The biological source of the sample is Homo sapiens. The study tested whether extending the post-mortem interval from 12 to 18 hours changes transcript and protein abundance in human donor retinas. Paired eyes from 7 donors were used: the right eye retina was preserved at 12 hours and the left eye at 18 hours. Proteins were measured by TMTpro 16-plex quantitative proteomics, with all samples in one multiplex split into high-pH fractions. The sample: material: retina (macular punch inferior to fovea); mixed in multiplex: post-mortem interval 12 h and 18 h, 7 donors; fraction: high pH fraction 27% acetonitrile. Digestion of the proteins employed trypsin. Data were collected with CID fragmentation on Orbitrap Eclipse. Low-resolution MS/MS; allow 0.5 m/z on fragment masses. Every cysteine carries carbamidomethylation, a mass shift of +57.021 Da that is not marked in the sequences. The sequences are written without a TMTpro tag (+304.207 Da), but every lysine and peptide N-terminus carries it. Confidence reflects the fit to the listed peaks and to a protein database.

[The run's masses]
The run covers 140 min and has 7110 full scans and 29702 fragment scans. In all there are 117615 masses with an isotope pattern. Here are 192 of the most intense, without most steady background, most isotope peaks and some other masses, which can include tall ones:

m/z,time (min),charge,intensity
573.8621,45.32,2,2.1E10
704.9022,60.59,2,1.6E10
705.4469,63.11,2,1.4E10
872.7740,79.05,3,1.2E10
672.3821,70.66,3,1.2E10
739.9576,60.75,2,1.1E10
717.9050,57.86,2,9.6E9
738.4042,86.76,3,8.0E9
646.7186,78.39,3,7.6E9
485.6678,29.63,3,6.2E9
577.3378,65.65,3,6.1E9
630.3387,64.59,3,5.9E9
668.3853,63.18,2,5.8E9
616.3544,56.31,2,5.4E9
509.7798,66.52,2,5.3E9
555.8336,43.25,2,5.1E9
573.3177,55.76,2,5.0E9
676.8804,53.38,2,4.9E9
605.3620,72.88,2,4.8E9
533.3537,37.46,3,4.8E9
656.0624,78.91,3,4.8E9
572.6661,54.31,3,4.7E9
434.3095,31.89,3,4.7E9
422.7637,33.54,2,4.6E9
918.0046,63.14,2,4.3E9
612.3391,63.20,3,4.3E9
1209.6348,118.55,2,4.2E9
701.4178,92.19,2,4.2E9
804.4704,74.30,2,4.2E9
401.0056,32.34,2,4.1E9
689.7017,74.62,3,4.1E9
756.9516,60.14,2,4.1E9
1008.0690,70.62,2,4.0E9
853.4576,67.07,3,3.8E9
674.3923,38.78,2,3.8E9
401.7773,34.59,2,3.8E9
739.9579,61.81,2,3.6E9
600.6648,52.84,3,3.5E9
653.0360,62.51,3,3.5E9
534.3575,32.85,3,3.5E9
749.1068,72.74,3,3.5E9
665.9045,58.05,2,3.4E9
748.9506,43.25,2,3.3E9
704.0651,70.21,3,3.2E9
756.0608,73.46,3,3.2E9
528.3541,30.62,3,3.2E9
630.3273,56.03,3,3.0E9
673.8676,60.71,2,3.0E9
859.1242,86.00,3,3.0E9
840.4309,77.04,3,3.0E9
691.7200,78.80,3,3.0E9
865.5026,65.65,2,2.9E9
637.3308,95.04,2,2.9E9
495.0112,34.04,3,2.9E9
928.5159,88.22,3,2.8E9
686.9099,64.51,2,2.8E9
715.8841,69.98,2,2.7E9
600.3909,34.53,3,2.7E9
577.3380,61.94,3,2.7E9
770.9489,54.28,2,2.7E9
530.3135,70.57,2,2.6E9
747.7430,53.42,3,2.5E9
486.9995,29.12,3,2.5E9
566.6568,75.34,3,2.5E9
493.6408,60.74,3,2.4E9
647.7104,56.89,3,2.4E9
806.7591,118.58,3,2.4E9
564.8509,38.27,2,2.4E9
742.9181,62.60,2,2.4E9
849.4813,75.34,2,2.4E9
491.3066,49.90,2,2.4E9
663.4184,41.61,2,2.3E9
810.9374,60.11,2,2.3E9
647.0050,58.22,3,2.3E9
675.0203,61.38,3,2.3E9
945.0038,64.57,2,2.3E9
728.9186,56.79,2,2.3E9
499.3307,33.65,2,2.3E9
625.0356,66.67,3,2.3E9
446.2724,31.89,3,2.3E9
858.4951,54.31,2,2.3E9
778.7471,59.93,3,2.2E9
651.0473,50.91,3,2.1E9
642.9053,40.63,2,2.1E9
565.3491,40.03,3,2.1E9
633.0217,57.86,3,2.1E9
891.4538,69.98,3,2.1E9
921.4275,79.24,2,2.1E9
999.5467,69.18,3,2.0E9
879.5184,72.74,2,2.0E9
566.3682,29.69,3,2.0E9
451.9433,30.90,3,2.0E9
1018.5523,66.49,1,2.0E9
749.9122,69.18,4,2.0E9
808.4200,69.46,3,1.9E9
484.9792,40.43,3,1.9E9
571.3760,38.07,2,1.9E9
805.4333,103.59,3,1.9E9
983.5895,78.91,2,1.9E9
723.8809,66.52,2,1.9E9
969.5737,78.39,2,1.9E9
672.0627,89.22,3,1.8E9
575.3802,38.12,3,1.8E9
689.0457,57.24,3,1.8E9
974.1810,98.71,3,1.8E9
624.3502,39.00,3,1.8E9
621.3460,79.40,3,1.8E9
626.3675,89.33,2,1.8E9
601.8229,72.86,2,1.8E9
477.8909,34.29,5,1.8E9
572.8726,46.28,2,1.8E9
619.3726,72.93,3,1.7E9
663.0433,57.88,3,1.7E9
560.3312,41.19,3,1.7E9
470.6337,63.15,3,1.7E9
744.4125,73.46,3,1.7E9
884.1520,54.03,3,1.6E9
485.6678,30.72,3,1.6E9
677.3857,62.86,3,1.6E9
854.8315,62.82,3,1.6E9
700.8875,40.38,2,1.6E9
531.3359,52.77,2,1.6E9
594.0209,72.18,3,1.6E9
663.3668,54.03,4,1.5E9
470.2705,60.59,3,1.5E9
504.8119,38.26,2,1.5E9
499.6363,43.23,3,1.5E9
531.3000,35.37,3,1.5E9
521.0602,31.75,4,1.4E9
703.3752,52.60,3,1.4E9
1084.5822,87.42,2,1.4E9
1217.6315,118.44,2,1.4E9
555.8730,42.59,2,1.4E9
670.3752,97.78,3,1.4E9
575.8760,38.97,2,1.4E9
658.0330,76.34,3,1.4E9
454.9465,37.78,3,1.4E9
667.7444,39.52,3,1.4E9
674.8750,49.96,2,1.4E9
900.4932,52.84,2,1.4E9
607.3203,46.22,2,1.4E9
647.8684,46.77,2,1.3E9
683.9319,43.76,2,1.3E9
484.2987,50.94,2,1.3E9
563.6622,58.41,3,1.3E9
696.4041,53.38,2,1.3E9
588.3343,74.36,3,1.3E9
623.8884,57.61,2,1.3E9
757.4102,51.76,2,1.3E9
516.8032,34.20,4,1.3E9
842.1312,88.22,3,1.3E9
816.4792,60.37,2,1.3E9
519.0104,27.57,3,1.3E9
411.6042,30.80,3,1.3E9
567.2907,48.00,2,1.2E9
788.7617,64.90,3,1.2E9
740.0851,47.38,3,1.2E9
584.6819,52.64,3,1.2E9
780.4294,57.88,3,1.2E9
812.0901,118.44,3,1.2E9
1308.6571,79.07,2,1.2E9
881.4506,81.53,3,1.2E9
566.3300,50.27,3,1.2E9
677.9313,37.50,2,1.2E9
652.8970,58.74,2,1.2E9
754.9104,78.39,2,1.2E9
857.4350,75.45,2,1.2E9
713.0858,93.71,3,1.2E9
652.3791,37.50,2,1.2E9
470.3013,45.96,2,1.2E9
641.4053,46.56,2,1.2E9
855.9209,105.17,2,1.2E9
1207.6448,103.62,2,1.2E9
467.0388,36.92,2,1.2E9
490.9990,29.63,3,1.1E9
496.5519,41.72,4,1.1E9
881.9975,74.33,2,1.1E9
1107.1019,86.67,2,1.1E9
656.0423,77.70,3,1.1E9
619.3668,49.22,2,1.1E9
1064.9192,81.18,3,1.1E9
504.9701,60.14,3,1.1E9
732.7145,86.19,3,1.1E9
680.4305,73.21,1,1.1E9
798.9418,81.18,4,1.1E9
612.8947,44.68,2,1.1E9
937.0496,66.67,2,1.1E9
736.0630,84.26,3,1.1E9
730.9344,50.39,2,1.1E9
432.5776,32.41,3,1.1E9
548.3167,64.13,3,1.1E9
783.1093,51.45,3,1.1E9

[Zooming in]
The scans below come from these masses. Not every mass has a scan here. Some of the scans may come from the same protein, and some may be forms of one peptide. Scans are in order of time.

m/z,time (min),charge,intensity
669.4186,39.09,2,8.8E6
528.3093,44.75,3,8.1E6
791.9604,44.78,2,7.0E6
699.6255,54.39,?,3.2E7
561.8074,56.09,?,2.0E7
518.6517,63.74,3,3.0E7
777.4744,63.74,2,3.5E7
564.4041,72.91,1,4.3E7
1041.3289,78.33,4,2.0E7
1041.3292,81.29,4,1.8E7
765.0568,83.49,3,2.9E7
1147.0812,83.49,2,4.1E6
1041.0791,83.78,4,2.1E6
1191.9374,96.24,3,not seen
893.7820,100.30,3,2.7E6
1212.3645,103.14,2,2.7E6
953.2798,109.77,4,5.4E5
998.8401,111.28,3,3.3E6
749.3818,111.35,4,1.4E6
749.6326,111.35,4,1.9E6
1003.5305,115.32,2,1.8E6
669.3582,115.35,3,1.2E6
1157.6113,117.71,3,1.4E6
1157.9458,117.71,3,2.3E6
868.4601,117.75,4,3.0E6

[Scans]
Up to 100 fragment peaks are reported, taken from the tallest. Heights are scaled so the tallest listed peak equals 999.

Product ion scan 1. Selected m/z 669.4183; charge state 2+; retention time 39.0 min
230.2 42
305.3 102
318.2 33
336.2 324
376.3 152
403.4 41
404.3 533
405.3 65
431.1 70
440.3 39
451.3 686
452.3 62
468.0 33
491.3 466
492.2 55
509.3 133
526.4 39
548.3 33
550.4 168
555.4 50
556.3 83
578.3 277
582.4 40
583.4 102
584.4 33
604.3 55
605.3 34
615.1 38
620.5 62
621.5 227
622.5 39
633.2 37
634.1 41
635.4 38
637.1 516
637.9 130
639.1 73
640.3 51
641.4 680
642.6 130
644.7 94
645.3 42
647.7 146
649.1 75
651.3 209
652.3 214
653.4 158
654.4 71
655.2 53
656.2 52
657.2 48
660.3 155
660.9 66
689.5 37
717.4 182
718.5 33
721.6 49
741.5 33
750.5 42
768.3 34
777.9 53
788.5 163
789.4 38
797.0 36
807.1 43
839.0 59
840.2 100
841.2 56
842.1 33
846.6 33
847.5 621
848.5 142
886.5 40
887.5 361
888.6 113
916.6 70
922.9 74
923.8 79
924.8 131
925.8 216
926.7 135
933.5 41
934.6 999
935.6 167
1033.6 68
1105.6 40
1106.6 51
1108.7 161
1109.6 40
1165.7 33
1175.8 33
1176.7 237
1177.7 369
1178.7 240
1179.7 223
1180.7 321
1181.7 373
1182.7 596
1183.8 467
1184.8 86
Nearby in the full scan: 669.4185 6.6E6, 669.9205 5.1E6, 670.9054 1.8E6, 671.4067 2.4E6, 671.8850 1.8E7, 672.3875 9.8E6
Putative peptide: VSPEAVK (prob. 0.99)
Fragment assignments: 376.3 (a1) | 404.3 (b1) | 405.3 (b1 M+1) | 451.3 (y1) | 452.3 (y1 M+1) | 491.3 (b2) | 492.2 (b2 M+1) | 550.4 (y2) | 621.5 (y3) | 622.5 (y3 M+1) | 660.3 (parent-H2O²⁺) | 717.4 (b4) | 718.5 (b4 M+1) | 750.5 (y4) | 788.5 (b5) | 789.4 (b5 M+1) | 847.5 (y5) | 848.5 (y5 M+1) | 887.5 (b6) | 888.6 (b6 M+1) | 916.6 (y6-H2O) | 934.6 (y6) | 935.6 (y6 M+1)

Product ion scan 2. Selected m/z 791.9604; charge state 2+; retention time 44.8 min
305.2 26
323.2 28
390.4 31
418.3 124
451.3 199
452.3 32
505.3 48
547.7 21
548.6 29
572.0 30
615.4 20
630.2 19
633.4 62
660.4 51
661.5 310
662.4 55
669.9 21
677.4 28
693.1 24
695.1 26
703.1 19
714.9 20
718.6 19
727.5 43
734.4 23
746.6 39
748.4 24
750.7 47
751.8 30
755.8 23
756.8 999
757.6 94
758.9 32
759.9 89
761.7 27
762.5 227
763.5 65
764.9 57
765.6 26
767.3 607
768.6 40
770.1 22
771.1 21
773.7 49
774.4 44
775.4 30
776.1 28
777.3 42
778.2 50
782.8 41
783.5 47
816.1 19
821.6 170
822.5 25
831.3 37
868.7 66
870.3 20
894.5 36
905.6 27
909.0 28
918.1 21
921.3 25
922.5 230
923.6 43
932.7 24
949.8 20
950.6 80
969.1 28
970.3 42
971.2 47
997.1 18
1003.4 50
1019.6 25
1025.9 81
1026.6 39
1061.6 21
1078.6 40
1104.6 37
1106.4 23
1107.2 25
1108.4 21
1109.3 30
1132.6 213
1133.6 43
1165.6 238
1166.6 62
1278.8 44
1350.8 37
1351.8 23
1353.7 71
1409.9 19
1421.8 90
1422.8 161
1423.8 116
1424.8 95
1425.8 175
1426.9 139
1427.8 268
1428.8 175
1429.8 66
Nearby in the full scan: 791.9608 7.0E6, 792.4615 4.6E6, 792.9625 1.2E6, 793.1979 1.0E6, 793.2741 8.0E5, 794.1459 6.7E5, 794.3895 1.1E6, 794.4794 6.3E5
Putative peptide: LSQECPIK (prob. 0.99)
Fragment assignments: 390.4 (a1) | 418.3 (b1) | 451.3 (y1) | 452.3 (y1 M+1) | 505.3 (b2) | 615.4 (b3-H2O) | 633.4 (b3) | 661.5 (y3) | 662.4 (y3 M+1) | 762.5 (b4) | 763.5 (b4 M+1) | 821.6 (y4) | 822.5 (y4 M+1) | 894.5 (a5) | 922.5 (b5) | 923.6 (b5 M+1) | 950.6 (y5) | 1019.6 (b6) | 1061.6 (y6-NH3) | 1078.6 (y6) | 1104.6 (a7) | 1132.6 (b7) | 1133.6 (b7 M+1) | 1165.6 (y7) | 1166.6 (y7 M+1)

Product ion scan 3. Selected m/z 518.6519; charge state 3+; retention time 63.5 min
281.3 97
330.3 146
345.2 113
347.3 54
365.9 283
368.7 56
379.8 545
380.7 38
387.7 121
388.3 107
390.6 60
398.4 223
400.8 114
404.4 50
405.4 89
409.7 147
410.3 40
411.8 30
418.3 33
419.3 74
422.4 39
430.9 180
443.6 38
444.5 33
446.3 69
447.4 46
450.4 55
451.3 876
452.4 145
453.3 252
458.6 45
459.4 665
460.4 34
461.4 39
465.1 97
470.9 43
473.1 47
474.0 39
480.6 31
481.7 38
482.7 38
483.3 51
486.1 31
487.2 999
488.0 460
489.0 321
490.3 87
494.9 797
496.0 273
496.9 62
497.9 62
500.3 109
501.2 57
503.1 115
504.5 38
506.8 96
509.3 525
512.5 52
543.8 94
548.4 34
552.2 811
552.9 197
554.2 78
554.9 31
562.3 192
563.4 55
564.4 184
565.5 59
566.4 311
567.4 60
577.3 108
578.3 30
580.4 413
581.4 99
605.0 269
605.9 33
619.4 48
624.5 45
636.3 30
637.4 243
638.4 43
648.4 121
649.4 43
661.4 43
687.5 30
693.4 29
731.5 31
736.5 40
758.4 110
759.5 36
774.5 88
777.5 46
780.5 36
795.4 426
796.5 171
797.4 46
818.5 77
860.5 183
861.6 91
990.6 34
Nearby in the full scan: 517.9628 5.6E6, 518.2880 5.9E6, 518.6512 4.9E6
Putative peptide: DQLISELK (prob. 0.90)
Fragment assignments: 387.7 (b4²⁺) | 451.3 (y1) | 452.4 (y1 M+1) | 548.4 (b2) | 552.2 (b7²⁺) | 564.4 (y2) | 565.5 (y2 M+1) | 661.4 (b3) | 693.4 (y3) | 774.5 (b4) | 780.5 (y4) | 990.6 (b6)

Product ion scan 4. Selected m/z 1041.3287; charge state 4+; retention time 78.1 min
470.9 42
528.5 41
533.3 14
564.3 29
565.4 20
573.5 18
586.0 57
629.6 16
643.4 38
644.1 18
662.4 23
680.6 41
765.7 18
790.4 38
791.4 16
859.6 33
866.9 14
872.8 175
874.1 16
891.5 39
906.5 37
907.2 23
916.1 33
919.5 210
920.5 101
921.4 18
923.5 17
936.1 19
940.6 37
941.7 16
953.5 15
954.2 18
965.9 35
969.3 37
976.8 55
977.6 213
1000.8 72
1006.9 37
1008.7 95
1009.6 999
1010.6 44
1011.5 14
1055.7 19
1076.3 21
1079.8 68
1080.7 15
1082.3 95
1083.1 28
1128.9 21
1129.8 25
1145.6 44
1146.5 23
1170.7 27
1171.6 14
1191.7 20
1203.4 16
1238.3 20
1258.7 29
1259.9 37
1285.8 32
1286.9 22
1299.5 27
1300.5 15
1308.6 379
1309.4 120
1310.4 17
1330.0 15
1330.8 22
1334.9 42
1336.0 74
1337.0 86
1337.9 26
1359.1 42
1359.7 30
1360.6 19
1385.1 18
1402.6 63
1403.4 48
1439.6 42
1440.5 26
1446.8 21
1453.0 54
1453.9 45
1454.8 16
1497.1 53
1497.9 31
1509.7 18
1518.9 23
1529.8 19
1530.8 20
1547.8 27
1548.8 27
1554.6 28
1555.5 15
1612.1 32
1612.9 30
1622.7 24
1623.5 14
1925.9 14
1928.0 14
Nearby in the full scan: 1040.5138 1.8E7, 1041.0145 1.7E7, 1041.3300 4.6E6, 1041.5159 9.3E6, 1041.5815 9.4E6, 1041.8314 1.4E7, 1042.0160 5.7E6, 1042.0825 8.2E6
Putative peptide: VEEQEPELTSTPNFVVEVIKN[Deamidated]DDGKK (prob. 0.98)
Fragment assignments: 470.9 (y3²⁺) | 528.5 (y4²⁺) | 586.0 (y5²⁺) | 643.4 (y6²⁺) | 662.4 (b3) | 790.4 (b4) | 791.4 (b4 M+1) | 859.6 (y7²⁺) | 872.8 (y15³⁺) | 916.1 (y8²⁺) | 919.5 (b5) | 920.5 (b5 M+1) | 940.6 (y3) | 941.7 (y3 M+1) | 1079.8 (y11²⁺) | 1082.3 (y21³⁺) | 1145.6 (b7) | 1146.5 (b7 M+1) | 1170.7 (y5) | 1171.6 (y5 M+1) | 1258.7 (b8) | 1259.9 (y14²⁺) | 1285.8 (y6) | 1286.9 (y6 M+1) | 1308.6 (y15²⁺) | 1359.7 (b9) | 1360.6 (b9 M+1) | 1439.6 (b20²⁺) | 1446.8 (b10) | 1453.0 (y18²⁺) | 1547.8 (b11) | 1548.8 (b11 M+1) | 1554.6 (b22²⁺) | 1612.1 (b23²⁺) | 1622.7 (y21²⁺)

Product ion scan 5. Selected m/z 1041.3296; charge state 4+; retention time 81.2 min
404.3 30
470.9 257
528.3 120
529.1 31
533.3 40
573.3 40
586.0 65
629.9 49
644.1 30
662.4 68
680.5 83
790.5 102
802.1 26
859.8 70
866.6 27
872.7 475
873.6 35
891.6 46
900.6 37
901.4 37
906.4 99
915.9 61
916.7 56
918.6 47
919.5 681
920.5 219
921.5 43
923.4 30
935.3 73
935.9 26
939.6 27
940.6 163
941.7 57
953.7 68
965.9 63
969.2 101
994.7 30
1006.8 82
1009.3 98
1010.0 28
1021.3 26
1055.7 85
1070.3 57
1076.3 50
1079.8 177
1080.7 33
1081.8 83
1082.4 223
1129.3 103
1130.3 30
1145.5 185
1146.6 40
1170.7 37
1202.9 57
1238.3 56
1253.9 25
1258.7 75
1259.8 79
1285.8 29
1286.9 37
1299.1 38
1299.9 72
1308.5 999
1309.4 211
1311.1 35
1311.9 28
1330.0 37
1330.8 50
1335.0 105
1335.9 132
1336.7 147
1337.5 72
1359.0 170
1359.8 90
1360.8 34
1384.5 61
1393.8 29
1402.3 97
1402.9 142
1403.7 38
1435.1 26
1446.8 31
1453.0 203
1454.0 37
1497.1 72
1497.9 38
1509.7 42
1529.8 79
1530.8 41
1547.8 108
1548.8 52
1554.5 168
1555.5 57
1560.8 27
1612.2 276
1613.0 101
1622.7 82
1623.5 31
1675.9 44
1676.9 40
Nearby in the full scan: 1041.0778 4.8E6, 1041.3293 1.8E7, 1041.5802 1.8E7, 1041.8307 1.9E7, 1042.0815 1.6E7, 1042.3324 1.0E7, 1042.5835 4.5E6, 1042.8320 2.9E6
The same precursor as scan 4, but 3 min later. The peaks in common include scan 4's y5, y6, y11²⁺, y14²⁺, y15²⁺, y15³⁺, y18²⁺ and y21²⁺.
Putative peptide: VEEQEPELTSTPNFVVEVIKN[Deamidated]DDGKK (prob. 0.99)
Fragment assignments: 404.3 (b1) | 470.9 (y3²⁺) | 528.3 (y4²⁺) | 533.3 (b2) | 662.4 (b3) | 680.5 (b9²⁺) | 790.5 (b4) | 872.7 (y15³⁺) | 906.4 (y16³⁺) | 919.5 (b5) | 920.5 (b5 M+1) | 940.6 (y3) | 941.7 (y3 M+1) | 969.2 (y18³⁺) | 1006.8 (y19³⁺) | 1055.7 (y4) | 1079.8 (y11²⁺) | 1129.3 (y12²⁺) | 1145.5 (b7) | 1146.6 (b7 M+1) | 1170.7 (y5) | 1202.9 (y13²⁺) | 1258.7 (b8) | 1259.8 (y14²⁺) | 1285.8 (y6) | 1308.5 (y15²⁺) | 1359.0 (y16²⁺) | 1402.3 (y17²⁺) | 1446.8 (b10) | 1453.0 (y18²⁺) | 1529.8 (b11-H2O) | 1547.8 (b11) | 1548.8 (b11 M+1) | 1554.5 (b22²⁺) | 1612.2 (b23²⁺) | 1622.7 (y21²⁺)

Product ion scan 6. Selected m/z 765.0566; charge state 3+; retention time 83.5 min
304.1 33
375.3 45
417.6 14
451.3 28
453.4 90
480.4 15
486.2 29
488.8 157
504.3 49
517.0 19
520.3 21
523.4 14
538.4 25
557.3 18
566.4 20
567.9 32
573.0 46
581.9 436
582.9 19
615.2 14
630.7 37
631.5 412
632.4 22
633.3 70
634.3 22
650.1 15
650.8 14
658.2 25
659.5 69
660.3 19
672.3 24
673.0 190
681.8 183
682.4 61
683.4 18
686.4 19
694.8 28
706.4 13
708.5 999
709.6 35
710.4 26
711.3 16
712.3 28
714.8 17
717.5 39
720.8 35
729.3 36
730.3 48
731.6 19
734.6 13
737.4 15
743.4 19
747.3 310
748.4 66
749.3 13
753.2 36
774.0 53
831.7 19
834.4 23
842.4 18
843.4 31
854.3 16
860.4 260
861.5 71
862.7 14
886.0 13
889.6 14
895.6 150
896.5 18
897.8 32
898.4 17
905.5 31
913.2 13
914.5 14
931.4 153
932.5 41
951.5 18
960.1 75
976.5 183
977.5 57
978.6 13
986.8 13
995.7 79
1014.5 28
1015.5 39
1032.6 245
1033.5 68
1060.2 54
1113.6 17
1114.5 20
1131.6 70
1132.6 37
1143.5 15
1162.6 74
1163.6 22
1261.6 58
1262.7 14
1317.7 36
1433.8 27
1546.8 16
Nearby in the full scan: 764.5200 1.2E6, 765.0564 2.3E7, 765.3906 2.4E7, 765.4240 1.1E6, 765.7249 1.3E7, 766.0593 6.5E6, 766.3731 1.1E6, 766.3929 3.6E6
Putative peptide: SQWQAAWVTALNEEAER (prob. 0.99)
Fragment assignments: 304.1 (y2) | 375.3 (y3) | 453.4 (b5²⁺) | 486.2 (y4-H2O) | 488.8 (b6²⁺) | 504.3 (y4) | 520.3 (b2) | 566.4 (y10²⁺) | 581.9 (b7²⁺) | 631.5 (b8²⁺) | 633.3 (y5) | 634.3 (y5 M+1) | 659.5 (y11²⁺) | 673.0 (b9-H2O²⁺) | 681.8 (b9²⁺) | 694.8 (y12²⁺) | 708.5 (b10-H2O²⁺) | 717.5 (b10²⁺) | 729.3 (y6-H2O) | 747.3 (y6) | 748.4 (y6 M+1) | 774.0 (b11²⁺) | 834.4 (b4) | 843.4 (y7-NH3) | 860.4 (y7) | 861.5 (y7 M+1) | 895.6 (b13²⁺) | 905.5 (b5) | 931.4 (y8) | 932.5 (y8 M+1) | 960.1 (b14²⁺) | 976.5 (b6) | 977.5 (b6 M+1) | 1014.5 (y9-H2O) | 1032.6 (y9) | 1033.5 (y9 M+1) | 1060.2 (b16²⁺) | 1131.6 (y10) | 1132.6 (y10 M+1) | 1162.6 (b7) | 1163.6 (b7 M+1) | 1261.6 (b8) | 1262.7 (b8 M+1) | 1317.7 (y11) | 1433.8 (b10) | 1546.8 (b11)

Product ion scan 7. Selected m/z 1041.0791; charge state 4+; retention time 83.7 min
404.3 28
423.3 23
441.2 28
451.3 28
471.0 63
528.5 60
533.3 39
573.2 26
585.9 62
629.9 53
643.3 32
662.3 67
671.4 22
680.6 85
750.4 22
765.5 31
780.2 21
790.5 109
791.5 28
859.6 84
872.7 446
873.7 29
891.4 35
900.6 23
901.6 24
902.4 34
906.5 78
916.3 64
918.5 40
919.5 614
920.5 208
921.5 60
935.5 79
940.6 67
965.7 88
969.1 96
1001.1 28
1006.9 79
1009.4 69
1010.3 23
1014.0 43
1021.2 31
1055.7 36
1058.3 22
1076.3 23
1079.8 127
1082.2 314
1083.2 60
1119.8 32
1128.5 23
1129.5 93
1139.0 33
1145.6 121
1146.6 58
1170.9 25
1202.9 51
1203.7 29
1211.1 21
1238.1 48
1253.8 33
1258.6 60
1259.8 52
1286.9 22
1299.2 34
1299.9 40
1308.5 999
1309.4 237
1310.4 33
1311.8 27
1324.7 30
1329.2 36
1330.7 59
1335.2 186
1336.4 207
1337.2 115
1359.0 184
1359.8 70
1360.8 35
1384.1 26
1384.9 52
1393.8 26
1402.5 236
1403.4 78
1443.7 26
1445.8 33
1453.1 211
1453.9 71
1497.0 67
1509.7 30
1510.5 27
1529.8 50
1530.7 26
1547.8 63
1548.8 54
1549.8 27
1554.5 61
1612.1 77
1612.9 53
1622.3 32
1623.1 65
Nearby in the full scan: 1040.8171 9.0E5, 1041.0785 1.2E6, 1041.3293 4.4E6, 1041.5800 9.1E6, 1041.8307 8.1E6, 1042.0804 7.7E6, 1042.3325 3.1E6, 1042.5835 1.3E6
Relative to scan 4, the neutral mass is about 1.00 Da lighter. The peaks in common include scan 4's b4, b5, b7, b8, b9, b11, y3 and y15³⁺.
Putative peptide: VEEQEPELTSTPNFVVEVIKNDDGKK (prob. 0.99)
Fragment assignments: 404.3 (b1) | 451.3 (y1) | 533.3 (b2) | 662.3 (b3) | 680.6 (b9²⁺) | 790.5 (b4) | 791.5 (b4 M+1) | 872.7 (y15³⁺) | 919.5 (b5) | 920.5 (b5 M+1) | 940.6 (y3) | 1055.7 (y4) | 1145.6 (b7) | 1146.6 (b7 M+1) | 1258.6 (b8) | 1259.8 (b8 M+1) | 1359.8 (b9) | 1360.8 (b9 M+1) | 1529.8 (b11-H2O) | 1547.8 (b11) | 1548.8 (b11 M+1)

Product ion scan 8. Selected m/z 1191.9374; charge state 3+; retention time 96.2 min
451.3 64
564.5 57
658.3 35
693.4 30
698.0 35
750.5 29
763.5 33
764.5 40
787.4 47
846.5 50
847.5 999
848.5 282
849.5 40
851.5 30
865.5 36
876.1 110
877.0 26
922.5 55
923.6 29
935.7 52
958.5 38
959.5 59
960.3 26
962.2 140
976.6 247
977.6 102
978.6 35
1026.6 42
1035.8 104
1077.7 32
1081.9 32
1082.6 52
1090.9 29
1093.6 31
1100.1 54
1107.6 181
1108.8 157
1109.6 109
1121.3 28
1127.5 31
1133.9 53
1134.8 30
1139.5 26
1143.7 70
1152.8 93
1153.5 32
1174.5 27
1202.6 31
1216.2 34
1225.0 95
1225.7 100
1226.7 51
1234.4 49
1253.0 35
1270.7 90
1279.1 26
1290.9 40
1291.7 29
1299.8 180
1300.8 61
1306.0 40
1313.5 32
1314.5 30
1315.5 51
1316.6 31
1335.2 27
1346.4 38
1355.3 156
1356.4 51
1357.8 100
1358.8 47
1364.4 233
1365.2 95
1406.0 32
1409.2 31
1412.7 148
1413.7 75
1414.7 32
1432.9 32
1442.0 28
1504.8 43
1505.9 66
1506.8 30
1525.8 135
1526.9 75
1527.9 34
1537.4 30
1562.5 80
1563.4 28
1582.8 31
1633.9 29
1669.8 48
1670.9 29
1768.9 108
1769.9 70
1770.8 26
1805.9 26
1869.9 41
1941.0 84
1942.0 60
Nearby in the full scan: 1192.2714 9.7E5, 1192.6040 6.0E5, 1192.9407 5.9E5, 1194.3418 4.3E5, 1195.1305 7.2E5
Putative peptide: TLTSGSACGSSVLGSVTAEFSYMEPGELK (prob. 0.99)
Fragment assignments: 451.3 (y1) | 564.5 (y2) | 693.4 (y3) | 750.5 (y4) | 764.5 (b5) | 847.5 (y5) | 848.5 (y5 M+1) | 851.5 (b6) | 876.1 (b16-H2O²⁺) | 922.5 (b7) | 923.6 (b7 M+1) | 958.5 (y6-H2O) | 962.2 (b18-H2O²⁺) | 976.6 (y6) | 977.6 (y6 M+1) | 1035.8 (b19²⁺) | 1082.6 (b8) | 1107.6 (y7) | 1108.8 (y7 M+1) | 1139.5 (b9) | 1152.8 (b21²⁺) | 1270.7 (y8) | 1299.8 (b23²⁺) | 1355.3 (b24-H2O²⁺) | 1357.8 (y9) | 1358.8 (y9 M+1) | 1364.4 (b24²⁺) | 1412.7 (b12) | 1413.7 (b12 M+1) | 1504.8 (y10) | 1525.8 (b13) | 1526.9 (b13 M+1) | 1582.8 (b14) | 1633.9 (y11) | 1669.8 (b15) | 1670.9 (b15 M+1) | 1768.9 (b16) | 1769.9 (b16 M+1) | 1805.9 (y13) | 1941.0 (b18) | 1942.0 (b18 M+1)

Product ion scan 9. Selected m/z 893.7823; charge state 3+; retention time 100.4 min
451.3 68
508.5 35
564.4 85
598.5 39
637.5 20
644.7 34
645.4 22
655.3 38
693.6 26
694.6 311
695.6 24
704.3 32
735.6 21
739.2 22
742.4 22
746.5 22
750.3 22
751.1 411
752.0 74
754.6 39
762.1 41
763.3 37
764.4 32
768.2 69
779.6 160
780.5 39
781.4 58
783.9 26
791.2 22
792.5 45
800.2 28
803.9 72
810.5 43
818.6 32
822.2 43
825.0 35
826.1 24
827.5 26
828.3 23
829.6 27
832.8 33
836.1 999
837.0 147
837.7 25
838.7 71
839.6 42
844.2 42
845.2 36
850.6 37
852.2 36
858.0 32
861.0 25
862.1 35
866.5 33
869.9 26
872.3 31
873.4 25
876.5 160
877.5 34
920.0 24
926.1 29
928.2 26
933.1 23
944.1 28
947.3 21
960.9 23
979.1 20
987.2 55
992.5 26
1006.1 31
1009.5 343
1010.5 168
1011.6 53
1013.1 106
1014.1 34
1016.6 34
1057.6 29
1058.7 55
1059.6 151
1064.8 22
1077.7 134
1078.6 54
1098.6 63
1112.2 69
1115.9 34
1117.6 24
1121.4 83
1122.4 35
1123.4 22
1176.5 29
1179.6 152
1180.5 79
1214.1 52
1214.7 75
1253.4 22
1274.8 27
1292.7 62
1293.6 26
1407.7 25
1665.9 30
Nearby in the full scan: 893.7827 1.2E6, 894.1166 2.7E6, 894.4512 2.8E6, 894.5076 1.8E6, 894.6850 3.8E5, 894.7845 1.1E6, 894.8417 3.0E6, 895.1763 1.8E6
Putative peptide: VEMEDAHTAVIGLPSGLESWSF (prob. 0.99)
Fragment assignments: 655.3 (y5) | 694.6 (b10²⁺) | 751.1 (b11²⁺) | 779.6 (b12²⁺) | 836.1 (b13²⁺) | 944.1 (y18²⁺) | 1009.5 (y9) | 1010.5 (y9 M+1) | 1013.1 (b17²⁺) | 1077.7 (b18²⁺) | 1098.6 (b7-H2O) | 1121.4 (b19²⁺) | 1179.6 (y11) | 1180.5 (y11 M+1) | 1292.7 (y12) | 1293.6 (y12 M+1)

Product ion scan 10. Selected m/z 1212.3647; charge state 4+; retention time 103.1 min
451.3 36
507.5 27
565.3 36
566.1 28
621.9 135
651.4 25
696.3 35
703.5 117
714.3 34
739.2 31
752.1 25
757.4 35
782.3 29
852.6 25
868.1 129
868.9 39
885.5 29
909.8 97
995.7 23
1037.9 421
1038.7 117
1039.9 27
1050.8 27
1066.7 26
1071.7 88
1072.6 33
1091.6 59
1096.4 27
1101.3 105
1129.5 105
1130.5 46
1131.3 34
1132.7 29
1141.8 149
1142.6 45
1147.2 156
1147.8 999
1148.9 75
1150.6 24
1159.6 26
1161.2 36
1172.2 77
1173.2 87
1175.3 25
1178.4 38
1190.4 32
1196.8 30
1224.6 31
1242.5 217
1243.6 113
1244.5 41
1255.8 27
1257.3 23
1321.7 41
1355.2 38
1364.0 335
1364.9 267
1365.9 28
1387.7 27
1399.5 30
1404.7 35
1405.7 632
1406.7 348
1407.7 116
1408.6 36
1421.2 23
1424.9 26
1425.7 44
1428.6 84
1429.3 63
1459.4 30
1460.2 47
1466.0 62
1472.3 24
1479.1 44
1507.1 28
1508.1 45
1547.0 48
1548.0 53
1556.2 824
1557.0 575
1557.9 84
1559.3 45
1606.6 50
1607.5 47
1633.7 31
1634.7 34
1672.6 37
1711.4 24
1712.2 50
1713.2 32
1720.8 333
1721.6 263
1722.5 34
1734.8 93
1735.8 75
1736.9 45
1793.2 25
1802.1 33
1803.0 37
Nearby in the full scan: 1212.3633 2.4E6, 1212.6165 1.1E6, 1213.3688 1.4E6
Putative peptide: SDSYQEDIYPMTPGTEPALTPDEWLGGINRDPVLMSLK at M+2 (prob. 0.90) or SDSYQEDIYPMTPGTEPALTPDEWLGGIN[Deamidated]RDPVLMSLK at M+1 (prob. 0.10)
Either deamidation, or the instrument picked a heavier isotope.
Fragment assignments (top candidate): 451.3 (y1) | 621.9 (b8²⁺) | 651.4 (y3) | 703.5 (b9²⁺) | 757.4 (b4) | 868.1 (b12²⁺) | 885.5 (b5) | 909.8 (y22³⁺) | 1037.9 (y26³⁺) | 1071.7 (y27³⁺) | 1091.6 (y7) | 1101.3 (a7) | 1129.5 (b7) | 1130.5 (b7 M+1) | 1147.2 (y29³⁺) | 1224.6 (b8-H2O) | 1242.5 (b8) | 1243.6 (b8 M+1) | 1364.0 (y22²⁺) | 1387.7 (b9-H2O) | 1405.7 (b9) | 1406.7 (b9 M+1) | 1428.6 (y23²⁺) | 1556.2 (y26²⁺) | 1606.6 (y27²⁺) | 1633.7 (b11) | 1634.7 (b11 M+1) | 1720.8 (y29²⁺) | 1734.8 (b12) | 1735.8 (b12 M+1) | 1802.1 (y30²⁺)

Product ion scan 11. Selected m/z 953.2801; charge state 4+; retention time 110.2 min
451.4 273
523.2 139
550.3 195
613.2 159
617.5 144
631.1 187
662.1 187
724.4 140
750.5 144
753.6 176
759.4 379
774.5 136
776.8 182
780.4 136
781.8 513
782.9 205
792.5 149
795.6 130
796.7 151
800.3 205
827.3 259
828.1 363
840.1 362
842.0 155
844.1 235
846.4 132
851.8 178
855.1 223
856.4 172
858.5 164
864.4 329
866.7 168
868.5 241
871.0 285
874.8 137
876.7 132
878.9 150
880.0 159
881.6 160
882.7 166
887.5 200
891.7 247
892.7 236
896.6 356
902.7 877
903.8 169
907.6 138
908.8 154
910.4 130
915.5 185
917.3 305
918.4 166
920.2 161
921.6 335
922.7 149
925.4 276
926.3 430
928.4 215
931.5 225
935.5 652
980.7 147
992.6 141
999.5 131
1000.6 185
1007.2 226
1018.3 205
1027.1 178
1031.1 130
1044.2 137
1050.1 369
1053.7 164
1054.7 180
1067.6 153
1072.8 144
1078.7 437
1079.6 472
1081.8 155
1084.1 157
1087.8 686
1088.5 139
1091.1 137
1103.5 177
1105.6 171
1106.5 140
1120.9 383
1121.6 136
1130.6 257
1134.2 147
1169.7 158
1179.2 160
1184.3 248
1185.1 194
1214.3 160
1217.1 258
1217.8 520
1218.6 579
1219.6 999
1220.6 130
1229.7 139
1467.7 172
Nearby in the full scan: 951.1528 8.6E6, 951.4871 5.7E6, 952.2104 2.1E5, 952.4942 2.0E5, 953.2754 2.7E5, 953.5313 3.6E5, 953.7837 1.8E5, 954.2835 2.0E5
Putative peptide: GMGEAVQEFVDKEEKDAIEELVK (prob. 0.99)
Fragment assignments: 451.4 (y1) | 550.3 (y2 or b3) | 750.5 (b5) | 774.5 (y4-H2O) | 781.8 (y12³⁺) | 792.5 (y4) | 864.4 (b15³⁺) | 921.6 (y5) | 922.7 (y5 M+1) | 926.3 (b17³⁺) | 1050.1 (b20³⁺) | 1079.6 (b14²⁺) | 1087.8 (y20³⁺ or b21³⁺) | 1105.6 (y7) | 1120.9 (b22³⁺) | 1229.7 (y13²⁺) | 1467.7 (b11)

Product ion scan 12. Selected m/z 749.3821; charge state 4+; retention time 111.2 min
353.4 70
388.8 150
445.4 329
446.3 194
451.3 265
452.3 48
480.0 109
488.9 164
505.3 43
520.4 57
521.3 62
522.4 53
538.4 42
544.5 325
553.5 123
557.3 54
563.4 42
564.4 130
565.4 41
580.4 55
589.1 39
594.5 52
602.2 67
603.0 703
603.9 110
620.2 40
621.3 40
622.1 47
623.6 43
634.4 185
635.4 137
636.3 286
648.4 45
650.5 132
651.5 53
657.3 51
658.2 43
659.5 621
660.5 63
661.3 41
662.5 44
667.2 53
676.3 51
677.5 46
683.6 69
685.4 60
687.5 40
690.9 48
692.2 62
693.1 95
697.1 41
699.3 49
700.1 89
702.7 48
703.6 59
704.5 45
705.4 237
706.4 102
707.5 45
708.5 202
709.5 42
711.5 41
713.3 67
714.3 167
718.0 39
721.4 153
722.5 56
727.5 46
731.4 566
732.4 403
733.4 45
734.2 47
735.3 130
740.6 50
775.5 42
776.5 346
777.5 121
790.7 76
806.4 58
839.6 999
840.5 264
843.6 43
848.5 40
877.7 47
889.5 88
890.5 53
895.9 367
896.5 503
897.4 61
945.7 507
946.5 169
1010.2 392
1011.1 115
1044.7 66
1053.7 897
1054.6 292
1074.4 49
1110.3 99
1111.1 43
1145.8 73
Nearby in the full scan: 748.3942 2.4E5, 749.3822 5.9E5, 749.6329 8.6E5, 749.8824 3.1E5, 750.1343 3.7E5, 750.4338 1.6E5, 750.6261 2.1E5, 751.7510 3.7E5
Putative peptide: DTLAAISEVLYVDLLEGDTECHAR (prob. 0.99)
Fragment assignments: 521.3 (b2) | 553.5 (b8²⁺) | 603.0 (b9²⁺) | 634.4 (b3) | 659.5 (b10²⁺) | 705.4 (b4) | 706.4 (b4 M+1) | 708.5 (y12²⁺) | 776.5 (b5) | 777.5 (b5 M+1) | 839.6 (y14²⁺) | 889.5 (b6) | 890.5 (b6 M+1) | 895.9 (y15²⁺) | 945.7 (y16²⁺) | 1010.2 (y17²⁺) | 1053.7 (y18²⁺) | 1074.4 (y9) | 1110.3 (y19²⁺)

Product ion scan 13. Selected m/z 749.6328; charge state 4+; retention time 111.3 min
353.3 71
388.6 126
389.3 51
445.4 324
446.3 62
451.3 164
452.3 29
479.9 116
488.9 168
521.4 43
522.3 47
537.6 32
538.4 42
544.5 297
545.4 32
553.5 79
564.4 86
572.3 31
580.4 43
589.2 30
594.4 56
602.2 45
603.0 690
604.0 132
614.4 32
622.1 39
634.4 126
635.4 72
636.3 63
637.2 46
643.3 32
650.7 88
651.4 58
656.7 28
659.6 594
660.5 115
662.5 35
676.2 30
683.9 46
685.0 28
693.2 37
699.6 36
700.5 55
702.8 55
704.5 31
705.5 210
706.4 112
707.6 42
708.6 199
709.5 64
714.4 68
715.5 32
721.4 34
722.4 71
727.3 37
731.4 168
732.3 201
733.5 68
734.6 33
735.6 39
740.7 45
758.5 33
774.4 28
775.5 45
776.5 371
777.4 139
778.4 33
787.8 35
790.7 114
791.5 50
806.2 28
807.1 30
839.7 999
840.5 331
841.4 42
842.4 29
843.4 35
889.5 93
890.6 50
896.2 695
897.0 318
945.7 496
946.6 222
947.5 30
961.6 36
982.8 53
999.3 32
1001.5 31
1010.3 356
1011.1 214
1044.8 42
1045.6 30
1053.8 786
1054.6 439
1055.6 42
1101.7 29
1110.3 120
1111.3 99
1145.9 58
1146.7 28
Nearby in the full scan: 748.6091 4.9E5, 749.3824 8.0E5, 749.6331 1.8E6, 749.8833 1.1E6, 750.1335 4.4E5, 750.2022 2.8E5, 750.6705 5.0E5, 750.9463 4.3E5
Putative peptide: DTLAAISEVLYVDLLEGDTECHAR at M+1 (prob. 0.99)
Fragment assignments: 488.9 (b7²⁺) | 521.4 (b2) | 603.0 (b9²⁺) | 634.4 (b3) | 659.6 (b10²⁺) | 705.5 (b4) | 706.4 (b4 M+1) | 708.6 (y12²⁺) | 776.5 (b5) | 777.4 (b5 M+1) | 790.7 (b12²⁺) | 839.7 (y14²⁺) | 889.5 (b6) | 890.6 (b6 M+1) | 896.2 (y15²⁺) | 945.7 (y16²⁺) | 1010.3 (y17²⁺) | 1053.8 (y18²⁺) | 1110.3 (y19²⁺)

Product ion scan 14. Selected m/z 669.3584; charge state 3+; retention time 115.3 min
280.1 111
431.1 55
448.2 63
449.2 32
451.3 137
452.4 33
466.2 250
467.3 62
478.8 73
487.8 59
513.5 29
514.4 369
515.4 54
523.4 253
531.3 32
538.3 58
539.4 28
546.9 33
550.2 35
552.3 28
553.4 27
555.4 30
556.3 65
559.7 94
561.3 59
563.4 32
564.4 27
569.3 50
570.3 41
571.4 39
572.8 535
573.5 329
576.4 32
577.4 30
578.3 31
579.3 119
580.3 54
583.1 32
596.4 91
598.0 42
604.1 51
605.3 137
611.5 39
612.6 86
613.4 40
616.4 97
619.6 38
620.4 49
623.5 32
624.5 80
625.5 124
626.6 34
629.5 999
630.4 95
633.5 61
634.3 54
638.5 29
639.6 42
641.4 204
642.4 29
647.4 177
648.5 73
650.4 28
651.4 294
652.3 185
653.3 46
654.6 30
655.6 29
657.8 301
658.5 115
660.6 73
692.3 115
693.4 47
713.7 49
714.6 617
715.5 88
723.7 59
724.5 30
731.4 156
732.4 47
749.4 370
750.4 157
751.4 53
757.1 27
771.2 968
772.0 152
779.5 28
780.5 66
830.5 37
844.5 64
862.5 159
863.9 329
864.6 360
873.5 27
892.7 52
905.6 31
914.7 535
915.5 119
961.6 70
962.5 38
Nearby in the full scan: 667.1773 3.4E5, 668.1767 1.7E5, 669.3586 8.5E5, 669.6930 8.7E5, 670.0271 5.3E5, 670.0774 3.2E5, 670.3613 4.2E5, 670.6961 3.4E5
Putative peptide: NDLPETAVIGLLWTC (prob. 0.99)
Fragment assignments: 280.1 (y2) | 466.2 (y3) | 467.3 (y3 M+1) | 514.4 (b7-H2O²⁺) | 523.4 (b7²⁺) | 572.8 (b8²⁺) | 579.3 (y4) | 580.3 (y4 M+1) | 629.5 (b9²⁺) | 647.4 (b3) | 648.5 (b3 M+1) | 657.8 (b10²⁺) | 692.3 (y5) | 693.4 (y5 M+1) | 714.6 (b11²⁺) | 731.4 (y6-H2O) | 732.4 (y6-H2O M+1) | 749.4 (y6) | 750.4 (y6 M+1) | 771.2 (b12²⁺) | 862.5 (y7) | 863.9 (b13²⁺) | 873.5 (b5) | 914.7 (b14²⁺) | 961.6 (y8) | 962.5 (y8 M+1)

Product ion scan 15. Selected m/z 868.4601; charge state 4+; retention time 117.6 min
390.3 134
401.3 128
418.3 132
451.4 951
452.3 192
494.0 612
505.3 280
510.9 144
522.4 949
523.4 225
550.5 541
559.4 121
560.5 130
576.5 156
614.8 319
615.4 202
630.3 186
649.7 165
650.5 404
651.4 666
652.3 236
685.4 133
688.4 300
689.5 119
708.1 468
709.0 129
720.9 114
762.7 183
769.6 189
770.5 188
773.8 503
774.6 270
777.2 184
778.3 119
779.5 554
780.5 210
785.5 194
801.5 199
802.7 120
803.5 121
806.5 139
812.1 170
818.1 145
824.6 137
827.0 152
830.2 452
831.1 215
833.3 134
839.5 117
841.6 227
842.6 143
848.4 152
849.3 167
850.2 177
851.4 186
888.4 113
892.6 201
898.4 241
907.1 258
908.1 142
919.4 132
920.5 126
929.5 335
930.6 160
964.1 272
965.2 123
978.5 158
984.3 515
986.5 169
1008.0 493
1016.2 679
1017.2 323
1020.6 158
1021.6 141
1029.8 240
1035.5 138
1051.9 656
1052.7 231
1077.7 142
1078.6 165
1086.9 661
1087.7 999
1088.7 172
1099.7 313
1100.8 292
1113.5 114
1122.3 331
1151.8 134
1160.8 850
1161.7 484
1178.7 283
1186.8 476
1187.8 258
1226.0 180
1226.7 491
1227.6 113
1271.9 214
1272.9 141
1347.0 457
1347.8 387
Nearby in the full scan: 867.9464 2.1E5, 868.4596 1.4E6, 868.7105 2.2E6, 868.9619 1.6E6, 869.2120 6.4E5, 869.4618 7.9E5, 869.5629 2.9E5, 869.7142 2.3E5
Putative peptide: IAAQLQGIEADMLDQEAAFMQIQEAK (prob. 0.99)
Fragment assignments: 390.3 (a1 or y4²⁺) | 418.3 (b1) | 451.4 (y1) | 452.3 (y1 M+1) | 505.3 (y2-NH3) | 510.9 (y6²⁺) | 522.4 (y2) | 523.4 (y2 M+1) | 576.5 (y7²⁺) | 651.4 (y3) | 652.3 (y3 M+1) | 685.4 (y9²⁺) | 688.4 (b4) | 689.5 (b4 M+1) | 720.9 (y10²⁺) | 779.5 (y4) | 780.5 (y4 M+1) | 785.5 (y11²⁺) | 801.5 (b5) | 802.7 (b5 M+1) | 830.2 (b13²⁺) | 892.6 (y5) | 907.1 (y13²⁺) | 929.5 (b6) | 930.6 (b6 M+1) | 1016.2 (b16²⁺) | 1020.6 (y6) | 1051.9 (b17²⁺) | 1086.9 (y16²⁺ or b18²⁺) | 1099.7 (b8) | 1122.3 (y17²⁺) | 1151.8 (y7 or b19-H2O²⁺) | 1160.8 (b19²⁺) | 1186.8 (y18²⁺) | 1271.9 (y20²⁺) | 1347.0 (b22²⁺)

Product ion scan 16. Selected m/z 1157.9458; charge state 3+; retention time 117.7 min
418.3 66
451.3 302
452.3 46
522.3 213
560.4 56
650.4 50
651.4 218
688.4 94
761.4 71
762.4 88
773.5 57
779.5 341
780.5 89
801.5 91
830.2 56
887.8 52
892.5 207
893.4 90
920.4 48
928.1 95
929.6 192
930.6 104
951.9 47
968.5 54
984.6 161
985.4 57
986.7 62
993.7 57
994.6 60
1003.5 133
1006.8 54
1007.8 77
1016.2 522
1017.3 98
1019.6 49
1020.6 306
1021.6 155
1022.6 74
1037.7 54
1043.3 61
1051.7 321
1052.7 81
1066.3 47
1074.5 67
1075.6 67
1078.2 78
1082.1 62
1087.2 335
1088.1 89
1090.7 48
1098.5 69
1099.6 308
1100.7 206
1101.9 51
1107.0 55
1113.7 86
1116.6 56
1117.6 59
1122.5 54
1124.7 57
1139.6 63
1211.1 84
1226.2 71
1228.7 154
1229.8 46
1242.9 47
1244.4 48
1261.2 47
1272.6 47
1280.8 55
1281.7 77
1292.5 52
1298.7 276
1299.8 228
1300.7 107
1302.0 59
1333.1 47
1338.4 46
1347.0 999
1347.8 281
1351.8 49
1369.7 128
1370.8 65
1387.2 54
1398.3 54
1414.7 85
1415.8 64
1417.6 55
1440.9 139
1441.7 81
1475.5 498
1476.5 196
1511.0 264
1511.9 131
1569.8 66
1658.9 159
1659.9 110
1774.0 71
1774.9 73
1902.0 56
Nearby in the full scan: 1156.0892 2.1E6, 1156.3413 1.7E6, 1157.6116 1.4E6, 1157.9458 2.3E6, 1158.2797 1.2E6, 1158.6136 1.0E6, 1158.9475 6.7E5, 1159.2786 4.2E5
Putative peptide: IAAQLQGIEADMLDQEAAFMQIQEAK at M+1 (prob. 0.99)
Fragment assignments: 418.3 (b1) | 451.3 (y1) | 452.3 (y1 M+1) | 522.3 (y2) | 560.4 (b3) | 651.4 (y3) | 688.4 (b4) | 761.4 (y4-H2O) | 762.4 (y4-NH3) | 779.5 (y4) | 780.5 (y4 M+1) | 801.5 (b5) | 892.5 (y5) | 893.4 (y5 M+1) | 929.6 (b6) | 930.6 (b6 M+1) | 968.5 (b7-H2O) | 986.7 (b7) | 1016.2 (b16²⁺) | 1020.6 (y6) | 1021.6 (y6 M+1) | 1051.7 (b17²⁺) | 1087.2 (b18²⁺) | 1099.6 (b8) | 1100.7 (b8 M+1) | 1226.2 (b20²⁺) | 1228.7 (b9) | 1229.8 (b9 M+1) | 1298.7 (y8) | 1347.0 (b22²⁺) | 1351.8 (y9-H2O) | 1369.7 (y9) | 1370.8 (y9 M+1) | 1414.7 (b11) | 1415.8 (b11 M+1) | 1440.9 (y10) | 1441.7 (y10 M+1) | 1475.5 (b24²⁺) | 1511.0 (b25²⁺) | 1569.8 (y11) | 1658.9 (b13) | 1659.9 (b13 M+1) | 1774.0 (b14) | 1774.9 (b14 M+1) | 1902.0 (b15)

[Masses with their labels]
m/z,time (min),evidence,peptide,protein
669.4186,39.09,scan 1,VSPEAVK,PPM1A
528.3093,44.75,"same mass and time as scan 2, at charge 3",LSQECPIK,BZW2
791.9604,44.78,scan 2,LSQECPIK,BZW2
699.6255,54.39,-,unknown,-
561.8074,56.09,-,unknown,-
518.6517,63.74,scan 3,DQLISELK,GOLGA3
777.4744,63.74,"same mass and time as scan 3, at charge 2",DQLISELK,GOLGA3
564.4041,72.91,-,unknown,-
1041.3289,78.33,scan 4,VEEQEPELTSTPNFVVEVIKN[Deamidated]DDGKK,C1QBP
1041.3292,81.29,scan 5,VEEQEPELTSTPNFVVEVIKN[Deamidated]DDGKK,C1QBP
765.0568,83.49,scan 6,SQWQAAWVTALNEEAER,C2CD2
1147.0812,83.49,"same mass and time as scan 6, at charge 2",SQWQAAWVTALNEEAER,C2CD2
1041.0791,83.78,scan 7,VEEQEPELTSTPNFVVEVIKNDDGKK,C1QBP
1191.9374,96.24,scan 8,TLTSGSACGSSVLGSVTAEFSYMEPGELK,C2CD2
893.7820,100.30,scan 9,VEMEDAHTAVIGLPSGLESWSF,PPM1A
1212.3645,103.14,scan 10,SDSYQEDIYPMTPGTEPALTPDEWLGGINRDPVLMSLK at M+2,CORO2B
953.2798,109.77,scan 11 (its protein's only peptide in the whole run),GMGEAVQEFVDKEEKDAIEELVK,MRE11 (rests on one peptide)
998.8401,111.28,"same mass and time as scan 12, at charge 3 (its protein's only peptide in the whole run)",DTLAAISEVLYVDLLEGDTECHAR,LARP7 (rests on one peptide)
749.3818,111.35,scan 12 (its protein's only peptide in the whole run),DTLAAISEVLYVDLLEGDTECHAR,LARP7 (rests on one peptide)
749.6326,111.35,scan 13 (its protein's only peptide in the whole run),DTLAAISEVLYVDLLEGDTECHAR at M+1,LARP7 (rests on one peptide)
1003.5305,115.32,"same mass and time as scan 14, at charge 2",NDLPETAVIGLLWTC,BZW2
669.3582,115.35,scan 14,NDLPETAVIGLLWTC,BZW2
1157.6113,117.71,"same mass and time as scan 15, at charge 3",IAAQLQGIEADMLDQEAAFMQIQEAK,GOLGA3
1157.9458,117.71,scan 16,IAAQLQGIEADMLDQEAAFMQIQEAK at M+1,GOLGA3
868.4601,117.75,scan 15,IAAQLQGIEADMLDQEAAFMQIQEAK,GOLGA3

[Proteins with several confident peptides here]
- Scans 1 and 9: 2 peptides of Protein phosphatase 1A (PPM1A, P35813). These scans cover residues 34-55 and 297-303 of its 382 residues.
- Scans 2 and 14: 2 peptides of eIF5-mimic protein 1 (BZW2, Q9Y6E2). These scans cover residues 266-273 and 286-300 of its 419 residues.
- Scans 3, 15 and 16: 2 peptides of Golgin subfamily A member 3 (GOLGA3, Q08378). These scans cover residues 638-663 and 863-870 of its 1498 residues.
- Scans 6 and 8: 2 peptides of C2 domain-containing protein 2 (C2CD2, Q9Y426). These scans cover residues 75-91 and 363-391 of its 696 residues.